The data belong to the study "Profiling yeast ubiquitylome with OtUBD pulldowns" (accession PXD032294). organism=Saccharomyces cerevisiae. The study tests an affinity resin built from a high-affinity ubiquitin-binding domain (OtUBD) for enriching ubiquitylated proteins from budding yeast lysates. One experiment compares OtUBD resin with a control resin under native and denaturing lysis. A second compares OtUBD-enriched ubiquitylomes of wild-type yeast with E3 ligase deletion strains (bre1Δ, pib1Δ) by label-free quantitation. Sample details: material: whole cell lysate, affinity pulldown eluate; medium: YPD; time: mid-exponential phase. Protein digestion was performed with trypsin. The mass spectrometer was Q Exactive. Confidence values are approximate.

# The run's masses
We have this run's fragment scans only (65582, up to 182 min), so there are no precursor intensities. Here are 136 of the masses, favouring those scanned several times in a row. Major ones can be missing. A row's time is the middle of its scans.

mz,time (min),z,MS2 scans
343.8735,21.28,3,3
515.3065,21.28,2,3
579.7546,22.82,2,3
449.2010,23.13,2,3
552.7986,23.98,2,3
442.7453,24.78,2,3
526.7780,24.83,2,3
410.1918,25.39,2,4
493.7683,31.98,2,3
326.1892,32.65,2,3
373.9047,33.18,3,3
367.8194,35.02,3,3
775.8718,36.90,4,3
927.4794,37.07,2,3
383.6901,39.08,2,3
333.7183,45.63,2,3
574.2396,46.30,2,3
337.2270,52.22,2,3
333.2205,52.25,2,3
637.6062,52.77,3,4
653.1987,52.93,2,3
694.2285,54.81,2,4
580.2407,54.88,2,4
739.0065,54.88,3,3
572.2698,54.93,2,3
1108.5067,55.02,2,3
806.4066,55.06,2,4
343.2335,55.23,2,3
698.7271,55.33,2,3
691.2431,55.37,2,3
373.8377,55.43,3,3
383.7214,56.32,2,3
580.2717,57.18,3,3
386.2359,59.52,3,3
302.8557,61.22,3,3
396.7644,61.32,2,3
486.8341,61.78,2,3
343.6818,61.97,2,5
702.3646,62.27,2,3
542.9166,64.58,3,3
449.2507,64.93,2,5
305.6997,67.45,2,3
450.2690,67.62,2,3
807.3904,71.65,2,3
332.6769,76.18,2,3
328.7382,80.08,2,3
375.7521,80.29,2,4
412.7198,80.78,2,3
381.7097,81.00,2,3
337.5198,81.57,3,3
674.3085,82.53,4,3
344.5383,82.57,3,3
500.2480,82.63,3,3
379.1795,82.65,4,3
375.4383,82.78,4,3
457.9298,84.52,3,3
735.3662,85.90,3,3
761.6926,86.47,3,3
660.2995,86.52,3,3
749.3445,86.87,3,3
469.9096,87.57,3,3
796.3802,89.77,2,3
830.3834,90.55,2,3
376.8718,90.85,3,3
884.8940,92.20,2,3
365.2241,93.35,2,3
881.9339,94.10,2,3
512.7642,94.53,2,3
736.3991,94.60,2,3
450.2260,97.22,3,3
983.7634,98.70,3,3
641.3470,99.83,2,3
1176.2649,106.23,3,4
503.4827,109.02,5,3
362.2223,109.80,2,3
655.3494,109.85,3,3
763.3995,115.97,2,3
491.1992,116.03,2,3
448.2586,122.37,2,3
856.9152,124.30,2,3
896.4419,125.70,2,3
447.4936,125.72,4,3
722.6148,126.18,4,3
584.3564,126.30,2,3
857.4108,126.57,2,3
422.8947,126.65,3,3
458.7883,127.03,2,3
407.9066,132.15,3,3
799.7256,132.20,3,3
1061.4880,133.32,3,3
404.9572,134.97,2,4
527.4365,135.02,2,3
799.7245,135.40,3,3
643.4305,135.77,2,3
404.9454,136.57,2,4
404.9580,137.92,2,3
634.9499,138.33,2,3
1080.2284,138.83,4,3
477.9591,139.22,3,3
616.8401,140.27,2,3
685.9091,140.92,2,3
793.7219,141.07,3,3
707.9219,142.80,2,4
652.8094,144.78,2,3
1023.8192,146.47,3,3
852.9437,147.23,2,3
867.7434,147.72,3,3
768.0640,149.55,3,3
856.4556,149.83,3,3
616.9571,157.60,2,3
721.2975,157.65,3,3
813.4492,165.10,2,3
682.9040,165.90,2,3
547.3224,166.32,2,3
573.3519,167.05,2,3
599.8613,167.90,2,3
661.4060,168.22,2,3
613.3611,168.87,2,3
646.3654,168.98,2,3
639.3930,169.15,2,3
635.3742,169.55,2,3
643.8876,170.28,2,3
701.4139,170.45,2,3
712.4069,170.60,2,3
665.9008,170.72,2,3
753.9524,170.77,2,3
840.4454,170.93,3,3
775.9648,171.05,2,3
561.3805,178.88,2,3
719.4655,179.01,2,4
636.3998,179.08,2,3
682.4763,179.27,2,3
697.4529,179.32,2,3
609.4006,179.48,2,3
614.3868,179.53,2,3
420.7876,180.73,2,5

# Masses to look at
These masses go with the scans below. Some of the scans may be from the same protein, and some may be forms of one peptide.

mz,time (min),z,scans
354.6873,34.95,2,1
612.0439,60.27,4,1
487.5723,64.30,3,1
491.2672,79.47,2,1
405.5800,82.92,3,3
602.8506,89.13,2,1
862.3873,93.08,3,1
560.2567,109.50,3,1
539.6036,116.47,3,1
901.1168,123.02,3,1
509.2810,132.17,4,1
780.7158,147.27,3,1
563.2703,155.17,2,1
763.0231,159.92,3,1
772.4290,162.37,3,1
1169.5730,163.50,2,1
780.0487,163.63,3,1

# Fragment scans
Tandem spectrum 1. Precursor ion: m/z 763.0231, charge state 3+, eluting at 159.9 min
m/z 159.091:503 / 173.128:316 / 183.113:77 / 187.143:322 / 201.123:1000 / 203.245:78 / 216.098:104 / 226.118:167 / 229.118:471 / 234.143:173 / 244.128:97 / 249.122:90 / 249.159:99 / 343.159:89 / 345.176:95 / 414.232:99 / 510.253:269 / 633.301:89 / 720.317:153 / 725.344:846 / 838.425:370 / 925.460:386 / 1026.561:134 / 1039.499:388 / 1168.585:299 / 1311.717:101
Peak identities:
y2 +SK 234.14
y4 +FE 510.25
y6 +SQ 725.34
y7 +L 838.43
y8 +S 925.46
y9 +N 1039.50
b2 +DL 229.12
b6 720.32
y3-H2O 345.18
a2 201.12
internal TN 216.10
internal FT 249.12
internal LND 343.16
W immonium 159.09
Best candidate: DLFTNELNDWNSLSQFESK (prob. 90%)
Protein: Actin-like protein ARP8 (ARP8, Q12386)

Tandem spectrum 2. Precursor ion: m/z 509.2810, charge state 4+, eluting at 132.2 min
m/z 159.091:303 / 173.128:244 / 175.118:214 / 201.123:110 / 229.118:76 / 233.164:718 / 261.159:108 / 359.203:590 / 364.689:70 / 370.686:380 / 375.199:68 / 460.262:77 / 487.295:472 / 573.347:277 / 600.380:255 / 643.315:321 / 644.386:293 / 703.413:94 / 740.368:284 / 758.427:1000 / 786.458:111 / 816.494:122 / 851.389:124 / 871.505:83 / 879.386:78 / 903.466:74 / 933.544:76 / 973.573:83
Peak identities:
y1 +R 175.12
y3 +PS 359.20
y4 +K 487.30
y5 +L 600.38
y6 +W 786.46
b2 +ID 229.12
b6++ 364.69
a2 201.12
W immonium 159.09
Best candidate: IDKFHSIM[Oxidation]LFWLKPSR (prob. 99%)
Protein: 1,3-beta-glucan synthase component FKS1 (FKS1, P38631) (or a close relative)

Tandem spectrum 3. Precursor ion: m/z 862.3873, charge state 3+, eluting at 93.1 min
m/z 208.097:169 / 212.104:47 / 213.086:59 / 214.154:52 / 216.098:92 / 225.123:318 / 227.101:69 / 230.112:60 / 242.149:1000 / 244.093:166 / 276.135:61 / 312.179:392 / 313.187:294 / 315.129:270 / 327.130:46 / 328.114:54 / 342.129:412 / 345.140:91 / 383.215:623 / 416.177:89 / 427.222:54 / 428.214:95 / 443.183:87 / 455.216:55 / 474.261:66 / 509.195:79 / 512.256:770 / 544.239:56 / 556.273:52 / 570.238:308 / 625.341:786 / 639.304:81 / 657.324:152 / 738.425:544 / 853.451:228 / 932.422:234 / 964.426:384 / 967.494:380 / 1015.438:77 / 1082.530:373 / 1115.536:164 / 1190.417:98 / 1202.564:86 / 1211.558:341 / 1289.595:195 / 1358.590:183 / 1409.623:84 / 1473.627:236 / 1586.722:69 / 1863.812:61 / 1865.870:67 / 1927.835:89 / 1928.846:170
Peak identities: none made
Best candidate: not identified

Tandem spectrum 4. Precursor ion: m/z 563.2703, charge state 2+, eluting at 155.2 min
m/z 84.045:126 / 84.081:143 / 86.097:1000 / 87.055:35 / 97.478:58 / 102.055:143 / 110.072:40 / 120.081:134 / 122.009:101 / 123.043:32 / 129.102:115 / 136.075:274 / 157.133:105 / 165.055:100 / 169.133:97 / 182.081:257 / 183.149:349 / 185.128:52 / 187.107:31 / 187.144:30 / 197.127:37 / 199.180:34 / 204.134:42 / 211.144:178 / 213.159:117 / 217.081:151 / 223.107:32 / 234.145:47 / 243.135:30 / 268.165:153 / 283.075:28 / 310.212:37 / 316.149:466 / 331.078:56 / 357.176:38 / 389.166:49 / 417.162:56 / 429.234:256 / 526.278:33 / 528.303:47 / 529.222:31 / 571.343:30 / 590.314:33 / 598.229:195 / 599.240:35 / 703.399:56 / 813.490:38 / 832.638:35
Peak identities:
y1 +Y 182.08
y2 +C[Methylthio] 331.08
b2 +TD 217.08
b3 +V 316.15
b4 +L 429.23
b5 +V 528.30
internal VP-CO 169.13
internal PI-CO 183.15
internal VP 197.13
internal PI 211.14
internal VL 213.16
internal PIG 268.17
internal LVP 310.21
internal PIGC[Methylthio] 417.16
L/I immonium 86.10
Y immonium 136.08
Best candidate: TDVLVPIGC[Methylthio]Y (prob. 99%)
Protein: 1,3-beta-glucan synthase component FKS1 (FKS1, P38631)

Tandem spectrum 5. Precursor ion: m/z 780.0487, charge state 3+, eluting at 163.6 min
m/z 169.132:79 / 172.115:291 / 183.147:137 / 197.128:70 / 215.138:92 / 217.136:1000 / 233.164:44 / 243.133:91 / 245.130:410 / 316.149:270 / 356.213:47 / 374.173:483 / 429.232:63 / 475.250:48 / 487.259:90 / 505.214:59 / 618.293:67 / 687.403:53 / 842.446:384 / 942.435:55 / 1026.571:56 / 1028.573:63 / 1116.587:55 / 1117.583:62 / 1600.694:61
Peak identities:
y7 842.45
y9 +FQ 1117.58
y13 1600.69
b3 +TDV 316.15
b4 +L 429.23
Best candidate: TDVLVPIGC[Methylthio]YNFQPAVDWVR (prob. 90%)
Protein: 1,3-beta-glucan synthase component FKS1 (FKS1, P38631)

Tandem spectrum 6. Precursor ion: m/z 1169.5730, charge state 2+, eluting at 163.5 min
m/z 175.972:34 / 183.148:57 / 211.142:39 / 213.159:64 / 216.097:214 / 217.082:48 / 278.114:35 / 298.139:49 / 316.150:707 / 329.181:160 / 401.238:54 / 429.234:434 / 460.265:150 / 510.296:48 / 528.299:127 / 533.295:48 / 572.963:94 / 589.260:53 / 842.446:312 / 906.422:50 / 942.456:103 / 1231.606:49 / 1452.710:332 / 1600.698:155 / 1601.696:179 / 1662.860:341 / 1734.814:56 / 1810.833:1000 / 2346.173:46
Same neutral mass as scan 5, at another charge and at about the same time. Shared peaks include that scan's b3, b4, y7 and y13.
Peak identities:
y3 +WVR 460.27
y7 842.45
y10 +NFQ 1231.61
y13 +GC[Methylthio]Y 1600.70
y15 +PI 1810.83
b2 +TD 217.08
b3 +V 316.15
b4 +L 429.23
b5 +V 528.30
b3-H2O 298.14
b5-H2O 510.30
a4 401.24
internal PI-CO 183.15
internal PI 211.14
internal VL 213.16
internal YN 278.11
y13 M+1 1601.70
Best candidate: TDVLVPIGC[Methylthio]YNFQPAVDWVR (prob. 90%)
Protein: 1,3-beta-glucan synthase component FKS1 (FKS1, P38631)

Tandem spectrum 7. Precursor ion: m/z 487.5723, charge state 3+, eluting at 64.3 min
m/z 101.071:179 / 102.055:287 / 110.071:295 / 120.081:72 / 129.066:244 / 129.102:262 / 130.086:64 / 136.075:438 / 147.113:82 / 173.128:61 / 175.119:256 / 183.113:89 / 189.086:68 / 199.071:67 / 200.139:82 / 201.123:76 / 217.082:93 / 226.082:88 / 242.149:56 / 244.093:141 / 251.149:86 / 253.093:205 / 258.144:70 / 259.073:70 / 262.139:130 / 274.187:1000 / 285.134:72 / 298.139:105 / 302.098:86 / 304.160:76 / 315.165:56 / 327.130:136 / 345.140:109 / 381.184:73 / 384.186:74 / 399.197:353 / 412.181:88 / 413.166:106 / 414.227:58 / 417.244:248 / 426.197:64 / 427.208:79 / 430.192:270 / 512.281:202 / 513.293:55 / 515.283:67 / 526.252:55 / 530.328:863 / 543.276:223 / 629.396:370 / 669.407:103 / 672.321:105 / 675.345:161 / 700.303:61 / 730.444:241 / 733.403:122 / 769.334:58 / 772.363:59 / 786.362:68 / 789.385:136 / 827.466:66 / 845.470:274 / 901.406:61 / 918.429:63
Peak identities:
y1 +K 147.11
y2 +D 262.14
y3 +H 399.20
y4 +I 512.28
y5 +Y 675.35
y6 +N 789.39
y7 +E 918.43
b3 +KGE 315.17
b4 +D 430.19
b5 +I 543.28
b6 +E 672.32
b7 +N 786.36
y1-H2O 129.10
y1-NH3 130.09
y3-H2O 381.18
y6-NH3 772.36
y7-NH3 901.41
b3-NH3 298.14
b4-H2O 412.18
b4-NH3 413.17
b5-NH3 526.25
b7-NH3 769.33
a5 515.28
internal GED 302.10
E immonium 102.06
H immonium 110.07
Y immonium 136.08
Best candidate: KGEDIENYIHDK (prob. 99%)
Protein: Long-chain-fatty-acid--CoA ligase 3 (FAA3, P39002)

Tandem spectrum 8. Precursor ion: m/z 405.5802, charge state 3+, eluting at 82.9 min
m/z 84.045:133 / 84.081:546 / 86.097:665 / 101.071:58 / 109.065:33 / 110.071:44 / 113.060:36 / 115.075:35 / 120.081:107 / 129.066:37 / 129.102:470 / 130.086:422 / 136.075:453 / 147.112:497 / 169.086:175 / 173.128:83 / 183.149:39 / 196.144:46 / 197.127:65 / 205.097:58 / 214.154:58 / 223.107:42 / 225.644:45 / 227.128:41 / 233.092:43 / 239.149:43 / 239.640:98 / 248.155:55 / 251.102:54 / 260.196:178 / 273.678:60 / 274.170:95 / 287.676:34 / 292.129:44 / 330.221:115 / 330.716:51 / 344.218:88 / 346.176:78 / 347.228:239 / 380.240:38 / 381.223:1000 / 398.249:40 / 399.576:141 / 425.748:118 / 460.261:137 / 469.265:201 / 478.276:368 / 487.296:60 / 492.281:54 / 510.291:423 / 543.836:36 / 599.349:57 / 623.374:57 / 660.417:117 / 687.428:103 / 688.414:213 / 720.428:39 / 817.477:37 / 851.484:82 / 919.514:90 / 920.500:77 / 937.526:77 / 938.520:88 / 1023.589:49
Peak identities:
y1 +K 147.11
y2 +L 260.20
y3 +S 347.23
y4 +Y 510.29
y5 +I 623.37
y6 +P 720.43
y7 +P 817.48
y8++ +R 487.30
y9++ +I 543.84
b3 +QIR 398.25
b4++ +P 248.16
y1-H2O 129.10
y1-NH3 130.09
y4-H2O 492.28
b3-H2O 380.24
b3-NH3 381.22
b4-H2O++ 239.15
b4-NH3++ 239.64
b5-H2O++ 287.68
b6-H2O 687.43
b6-NH3 688.41
b6-H2O++ 344.22
b7-H2O++ 425.75
b8-H2O 937.53
b8-H2O++ 469.27
a1 101.07
a2 214.15
p-H2O+++ 399.58
internal YS-CO 223.11
internal YS-H2O 233.09
internal YS 251.10
Q-NH3 immonium 84.05
K-NH3 immonium 84.08
L/I immonium 86.10
Y immonium 136.08
Best candidate: QIRPPIYSLK (prob. 99%)
Protein: 1,3-beta-glucan synthase component FKS1 (FKS1, P38631) (or a close relative)

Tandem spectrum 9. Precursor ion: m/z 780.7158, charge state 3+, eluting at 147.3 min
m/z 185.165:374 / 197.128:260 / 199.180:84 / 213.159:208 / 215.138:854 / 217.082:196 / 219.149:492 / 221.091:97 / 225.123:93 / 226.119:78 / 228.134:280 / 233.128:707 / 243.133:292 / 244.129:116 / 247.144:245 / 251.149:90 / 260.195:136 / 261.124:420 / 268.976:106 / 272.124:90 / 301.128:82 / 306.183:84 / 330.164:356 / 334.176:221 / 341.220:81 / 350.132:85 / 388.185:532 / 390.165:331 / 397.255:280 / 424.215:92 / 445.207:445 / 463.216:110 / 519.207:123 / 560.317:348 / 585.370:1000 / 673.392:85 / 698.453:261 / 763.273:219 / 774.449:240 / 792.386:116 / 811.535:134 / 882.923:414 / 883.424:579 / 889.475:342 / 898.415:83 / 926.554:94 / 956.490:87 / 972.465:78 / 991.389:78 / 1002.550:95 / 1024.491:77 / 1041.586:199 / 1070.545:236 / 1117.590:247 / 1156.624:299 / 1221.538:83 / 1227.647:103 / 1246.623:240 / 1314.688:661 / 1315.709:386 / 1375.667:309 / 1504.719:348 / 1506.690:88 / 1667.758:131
Peak identities:
y2 +LK 260.20
y3 +H 397.26
y4 +Y 560.32
y5 +I 673.39
y6 +T 774.45
y7 +D 889.48
y8 +L 1002.55
y9 +D 1117.59
y10 +E 1246.62
y11 +E 1375.67
y12 +E 1504.72
y14++ +PY 882.92
b2 +EL 243.13
b4 +YG 463.22
b2-H2O 225.12
b3-H2O 388.19
b4-H2O 445.21
a2 215.14
internal LDT 330.16
internal LYG 334.18
internal PYE 390.17
internal PYEE 519.21
internal PYEEED 763.27
y14++ M+1 883.42
Best candidate: ELYGIPYEEEDLDTIYHLK (prob. 99%)
Protein: Arginyl-tRNA--protein transferase 1 (ATE1, P16639)

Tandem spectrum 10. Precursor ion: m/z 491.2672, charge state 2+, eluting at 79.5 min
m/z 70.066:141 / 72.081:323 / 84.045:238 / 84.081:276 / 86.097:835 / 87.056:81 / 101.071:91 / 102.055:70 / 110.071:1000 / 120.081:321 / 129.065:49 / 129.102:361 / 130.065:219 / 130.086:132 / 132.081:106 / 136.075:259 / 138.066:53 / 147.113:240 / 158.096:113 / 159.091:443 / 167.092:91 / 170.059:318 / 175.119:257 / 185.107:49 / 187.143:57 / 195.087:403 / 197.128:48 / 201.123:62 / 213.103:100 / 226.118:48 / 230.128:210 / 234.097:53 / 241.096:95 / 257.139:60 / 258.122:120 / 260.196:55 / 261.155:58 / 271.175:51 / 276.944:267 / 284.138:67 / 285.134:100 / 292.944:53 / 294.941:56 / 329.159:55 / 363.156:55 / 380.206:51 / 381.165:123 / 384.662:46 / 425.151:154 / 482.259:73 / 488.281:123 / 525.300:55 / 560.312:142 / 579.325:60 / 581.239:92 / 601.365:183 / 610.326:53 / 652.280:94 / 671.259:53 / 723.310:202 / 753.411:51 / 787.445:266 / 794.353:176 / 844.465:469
Peak identities:
y1 +R 175.12
y4 +LAE 488.28
y5 +L 601.37
y6 +W 787.45
y7 +G 844.47
b2 +HG 195.09
b3 +W 381.17
b3-H2O 363.16
a2 167.09
p-H2O++ 482.26
E-H2O immonium 84.05
L/I immonium 86.10
E immonium 102.06
H immonium 110.07
W immonium 159.09
Best candidate: HGWLLAER (prob. 99%)
Protein: Actin-like protein ARP8 (ARP8, Q12386)

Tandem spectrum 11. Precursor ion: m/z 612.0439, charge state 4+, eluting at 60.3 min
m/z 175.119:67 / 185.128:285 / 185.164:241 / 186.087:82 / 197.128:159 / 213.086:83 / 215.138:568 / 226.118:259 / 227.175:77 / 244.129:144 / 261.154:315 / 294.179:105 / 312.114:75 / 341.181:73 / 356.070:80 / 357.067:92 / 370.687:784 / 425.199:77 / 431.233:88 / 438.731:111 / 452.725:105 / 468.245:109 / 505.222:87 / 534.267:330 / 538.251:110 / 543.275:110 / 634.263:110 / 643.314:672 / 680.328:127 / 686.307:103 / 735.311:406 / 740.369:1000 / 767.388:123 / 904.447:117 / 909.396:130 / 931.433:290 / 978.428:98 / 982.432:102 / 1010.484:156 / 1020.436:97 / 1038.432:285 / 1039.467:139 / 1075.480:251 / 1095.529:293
Peak identities:
y2 +NK 261.15
y4 +DE 505.22
y5 +E 634.26
y6 +T 735.31
y8 +DK 978.43
y9 +P 1075.48
y9++ 538.25
y12++ +VNA 680.33
y2-NH3 244.13
b4-H2O 468.25
b7-H2O 767.39
b8-H2O 904.45
b8-H2O++ 452.73
b9-H2O++ 534.27
a2 215.14
internal PDK 341.18
Best candidate: EIKDLEGHYVNAPDKTEDENK as its M+1 isotope (prob. 85%)
Protein: Actin-like protein ARP8 (ARP8, Q12386)

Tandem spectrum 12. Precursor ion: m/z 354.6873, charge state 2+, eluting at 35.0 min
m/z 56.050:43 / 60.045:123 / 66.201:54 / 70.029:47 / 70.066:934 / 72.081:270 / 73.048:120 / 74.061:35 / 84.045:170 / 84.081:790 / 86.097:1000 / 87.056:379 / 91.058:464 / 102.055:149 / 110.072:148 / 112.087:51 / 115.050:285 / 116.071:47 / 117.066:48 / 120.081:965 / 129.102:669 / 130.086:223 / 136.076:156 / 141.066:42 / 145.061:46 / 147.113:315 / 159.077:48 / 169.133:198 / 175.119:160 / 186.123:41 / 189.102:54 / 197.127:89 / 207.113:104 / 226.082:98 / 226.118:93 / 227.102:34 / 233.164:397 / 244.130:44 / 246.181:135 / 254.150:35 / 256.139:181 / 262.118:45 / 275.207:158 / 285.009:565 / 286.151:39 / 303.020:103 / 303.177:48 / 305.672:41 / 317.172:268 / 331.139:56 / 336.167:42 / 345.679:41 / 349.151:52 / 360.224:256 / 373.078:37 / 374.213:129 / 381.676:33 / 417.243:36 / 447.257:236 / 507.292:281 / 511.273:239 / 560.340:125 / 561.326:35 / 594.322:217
Peak identities:
y1 +K 147.11
y2 +V 246.18
y3 +N 360.22
y4 +F 507.29
y4++ 254.15
y5 +S 594.32
b2 +GG 115.05
b4 +SF 349.15
y1-H2O 129.10
y1-NH3 130.09
y6-H2O++ 317.17
b4-H2O 331.14
a2 87.06
p-H2O++ 345.68
S immonium 60.05
V immonium 72.08
K-NH3 immonium 84.08
F immonium 120.08
Best candidate: GGSFNVK (prob. 99%)
Protein: Actin-like protein ARP8 (ARP8, Q12386)

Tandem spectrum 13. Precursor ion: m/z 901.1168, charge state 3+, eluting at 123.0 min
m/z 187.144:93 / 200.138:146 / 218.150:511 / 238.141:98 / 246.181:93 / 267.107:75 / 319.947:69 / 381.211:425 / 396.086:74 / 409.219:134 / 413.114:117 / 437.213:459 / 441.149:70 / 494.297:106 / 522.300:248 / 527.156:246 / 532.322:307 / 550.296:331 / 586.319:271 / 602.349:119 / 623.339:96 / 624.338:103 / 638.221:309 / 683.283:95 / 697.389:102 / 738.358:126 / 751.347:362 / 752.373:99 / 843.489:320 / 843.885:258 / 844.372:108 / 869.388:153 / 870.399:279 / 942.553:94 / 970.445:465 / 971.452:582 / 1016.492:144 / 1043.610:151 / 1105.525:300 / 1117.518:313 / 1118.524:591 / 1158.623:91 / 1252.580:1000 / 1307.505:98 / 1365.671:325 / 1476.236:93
Peak identities:
y2 +VK 246.18
y5 +QEV 602.35
y7 +QI 843.49
y8 +V 942.55
y9 +T 1043.61
y9++ 522.30
y10 +D 1158.62
b6 586.32
b10 1016.49
Best candidate: TGVTNISDLDPNSNNDTVQIQEVVK as its M+1 isotope (prob. 85%)
Protein: Protein SLY1 (SLY1, P22213)

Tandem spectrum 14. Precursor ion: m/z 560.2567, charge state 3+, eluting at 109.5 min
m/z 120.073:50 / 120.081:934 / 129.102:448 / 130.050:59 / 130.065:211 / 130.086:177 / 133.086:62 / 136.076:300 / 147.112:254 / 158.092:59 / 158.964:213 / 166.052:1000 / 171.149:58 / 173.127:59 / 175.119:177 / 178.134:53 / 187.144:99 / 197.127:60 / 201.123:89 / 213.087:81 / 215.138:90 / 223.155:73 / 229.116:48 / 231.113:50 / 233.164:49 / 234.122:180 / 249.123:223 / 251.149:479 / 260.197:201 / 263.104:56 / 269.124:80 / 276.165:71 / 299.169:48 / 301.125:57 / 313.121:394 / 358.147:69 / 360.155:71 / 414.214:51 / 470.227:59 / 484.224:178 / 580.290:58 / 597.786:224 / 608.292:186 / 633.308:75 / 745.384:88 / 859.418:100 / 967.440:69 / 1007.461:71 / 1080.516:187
Peak identities:
y1 +M[Oxidation] 166.05
y2 +F 313.12
b2 +LH 251.15
b3 +Y 414.21
b5 +GH 608.29
b8 +PDF 967.44
b8++ 484.22
b9 +I 1080.52
b10++ +N 597.79
b11++ +A 633.31
y2-CH4SO 249.12
a2 223.16
internal PD 213.09
internal DF 263.10
internal INA 299.17
internal PDF 360.16
F immonium 120.08
Y immonium 136.08
Best candidate: LHYGHPDFINATFM[Oxidation] (prob. 90%)
Protein: 1,3-beta-glucan synthase component FKS1 (FKS1, P38631) (or a close relative)

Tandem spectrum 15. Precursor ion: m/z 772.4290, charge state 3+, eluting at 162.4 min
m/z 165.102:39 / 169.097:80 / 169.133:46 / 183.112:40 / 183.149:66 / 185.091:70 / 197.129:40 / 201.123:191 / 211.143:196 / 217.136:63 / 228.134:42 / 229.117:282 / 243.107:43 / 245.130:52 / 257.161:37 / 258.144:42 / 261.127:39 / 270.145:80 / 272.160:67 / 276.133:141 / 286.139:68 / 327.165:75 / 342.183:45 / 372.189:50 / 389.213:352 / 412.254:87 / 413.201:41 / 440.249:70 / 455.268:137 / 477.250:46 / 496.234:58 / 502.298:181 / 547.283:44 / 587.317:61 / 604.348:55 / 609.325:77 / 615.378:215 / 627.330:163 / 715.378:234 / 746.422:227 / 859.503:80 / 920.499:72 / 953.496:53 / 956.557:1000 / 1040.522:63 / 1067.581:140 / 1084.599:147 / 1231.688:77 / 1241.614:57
Peak identities:
y3 +NQK 389.21
y4 +I 502.30
y5 +L 615.38
y6 +M 746.42
y7 +L 859.50
y8 +P 956.56
y10 +FQ 1231.69
b2 +VE 229.12
y2-H2O 257.16
y2-NH3 258.14
y3-NH3 372.19
y9-NH3 1067.58
b4-H2O 413.20
b6-H2O 627.33
b10-H2O 953.50
a2 201.12
internal PA 169.10
internal LP-CO 183.15
internal LP 211.14
internal LM-CO 217.14
internal IN 228.13
internal NQ 243.11
internal LM 245.13
internal PAT 270.15
internal TGL 272.16
internal FQ 276.13
internal PATG 327.17
internal PLM 342.18
internal PATGL 440.25
internal PLML 455.27
internal PATGLF 587.32
Best candidate: VETTTLPATGLFQPLMLINQK (prob. 90%)
Protein: Actin-like protein ARP8 (ARP8, Q12386)

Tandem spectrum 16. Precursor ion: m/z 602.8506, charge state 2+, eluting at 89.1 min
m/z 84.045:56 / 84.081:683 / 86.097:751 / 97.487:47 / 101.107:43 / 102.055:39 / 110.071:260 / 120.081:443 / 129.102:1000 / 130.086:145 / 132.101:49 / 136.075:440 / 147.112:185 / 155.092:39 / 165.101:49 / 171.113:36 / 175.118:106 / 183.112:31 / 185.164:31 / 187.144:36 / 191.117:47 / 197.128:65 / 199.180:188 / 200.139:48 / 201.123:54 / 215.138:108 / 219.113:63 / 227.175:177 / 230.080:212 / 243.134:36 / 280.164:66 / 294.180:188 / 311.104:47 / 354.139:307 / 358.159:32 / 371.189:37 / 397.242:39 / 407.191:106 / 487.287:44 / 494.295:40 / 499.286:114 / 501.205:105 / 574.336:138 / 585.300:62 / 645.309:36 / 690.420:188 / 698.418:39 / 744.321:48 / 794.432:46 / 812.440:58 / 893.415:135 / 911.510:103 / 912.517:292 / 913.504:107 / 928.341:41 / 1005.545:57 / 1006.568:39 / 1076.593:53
Peak identities:
y1 +K 147.11
y2 +F 294.18
y4 +TV 494.30
y6 +PV 690.42
y9 +DSL 1005.55
y10 +A 1076.59
b2 +KA 200.14
b8 812.44
b9 +V 911.51
y1-H2O 129.10
y1-NH3 130.09
b2-NH3 183.11
b8-H2O 794.43
a1 101.11
internal SLPV 397.24
K-NH3 immonium 84.08
L/I immonium 86.10
F immonium 120.08
Best candidate: KADSLPVTVFK (prob. 99%)
Protein: Cytoplasmic export protein 1 (CEX1, Q12453)

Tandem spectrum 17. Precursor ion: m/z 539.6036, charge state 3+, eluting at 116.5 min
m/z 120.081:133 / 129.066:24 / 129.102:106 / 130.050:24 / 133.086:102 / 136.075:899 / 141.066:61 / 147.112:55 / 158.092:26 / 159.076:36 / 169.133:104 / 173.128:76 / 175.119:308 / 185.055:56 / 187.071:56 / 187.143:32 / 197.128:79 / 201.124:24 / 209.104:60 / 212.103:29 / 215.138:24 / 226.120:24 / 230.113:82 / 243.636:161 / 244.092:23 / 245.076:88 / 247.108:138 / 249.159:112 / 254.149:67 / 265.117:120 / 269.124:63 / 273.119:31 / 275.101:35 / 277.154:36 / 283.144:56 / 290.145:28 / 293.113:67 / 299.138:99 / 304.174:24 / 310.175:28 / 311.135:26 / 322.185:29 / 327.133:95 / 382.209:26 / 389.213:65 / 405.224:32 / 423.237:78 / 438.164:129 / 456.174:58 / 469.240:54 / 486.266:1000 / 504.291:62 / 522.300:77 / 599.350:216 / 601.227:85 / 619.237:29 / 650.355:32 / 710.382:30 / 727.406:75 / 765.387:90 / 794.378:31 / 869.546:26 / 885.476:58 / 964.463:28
Peak identities:
y1 +R 175.12
y2 +D 290.15
y3 +V 389.21
y4 +P 486.27
y4++ 243.64
y5 +L 599.35
y6 +Q 727.41
y8 +GT 885.48
b2 +EY 293.11
b3 +Y 456.17
b4 +Y 619.24
y1-NH3 158.09
y2-NH3 273.12
y4-NH3 469.24
y6-NH3 710.38
b2-H2O 275.10
b3-H2O 438.16
b4-H2O 601.23
a2 265.12
internal GT-H2O 141.07
internal GT 159.08
internal PV-CO 169.13
internal PV 197.13
internal TQ-H2O 212.10
internal TQ 230.11
internal YL-CO 249.16
internal YL 277.15
internal YY-CO 299.14
internal YY 327.13
Y immonium 136.08
Best candidate: EYYYLGTQLPVDR (prob. 99%)
Protein: 1,3-beta-glucan synthase component FKS1 (FKS1, P38631)

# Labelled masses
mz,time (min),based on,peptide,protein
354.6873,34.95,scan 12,GGSFNVK,ARP8
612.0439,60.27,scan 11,EIKDLEGHYVNAPDKTEDENK as its M+1 isotope,ARP8
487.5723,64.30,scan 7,KGEDIENYIHDK,FAA3
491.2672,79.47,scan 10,HGWLLAER,ARP8
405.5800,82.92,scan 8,QIRPPIYSLK,FKS1 (or a close relative)
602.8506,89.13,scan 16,KADSLPVTVFK,CEX1
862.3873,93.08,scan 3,unlabelled,-
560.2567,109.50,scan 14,LHYGHPDFINATFM[Oxidation],FKS1 (or a close relative)
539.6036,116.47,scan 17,EYYYLGTQLPVDR,FKS1
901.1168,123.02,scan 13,TGVTNISDLDPNSNNDTVQIQEVVK as its M+1 isotope,SLY1
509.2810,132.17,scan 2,IDKFHSIM[Oxidation]LFWLKPSR,FKS1 (or a close relative)
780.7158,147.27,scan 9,ELYGIPYEEEDLDTIYHLK,ATE1
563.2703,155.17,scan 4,TDVLVPIGC[Methylthio]Y,FKS1
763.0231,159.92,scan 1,DLFTNELNDWNSLSQFESK,ARP8
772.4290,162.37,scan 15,VETTTLPATGLFQPLMLINQK,ARP8
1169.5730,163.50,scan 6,TDVLVPIGC[Methylthio]YNFQPAVDWVR,FKS1
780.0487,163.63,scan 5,TDVLVPIGC[Methylthio]YNFQPAVDWVR,FKS1

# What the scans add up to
- Scans 1, 10, 11, 12 and 15: 5 peptides of Actin-like protein ARP8 (ARP8, Q12386). These scans cover residues 182-202, 405-411, 557-564, 639-657 and 773-793 of its 881 residues.
- Scans 2, 4, 5, 6, 8, 14 and 17: 6 peptides of 1,3-beta-glucan synthase component FKS1 (FKS1, P38631). These scans cover residues 1191-1204, 1274-1286, 1337-1356 and 1763-1788 of its 1876 residues. 3 of the peptides could also come from a close relative.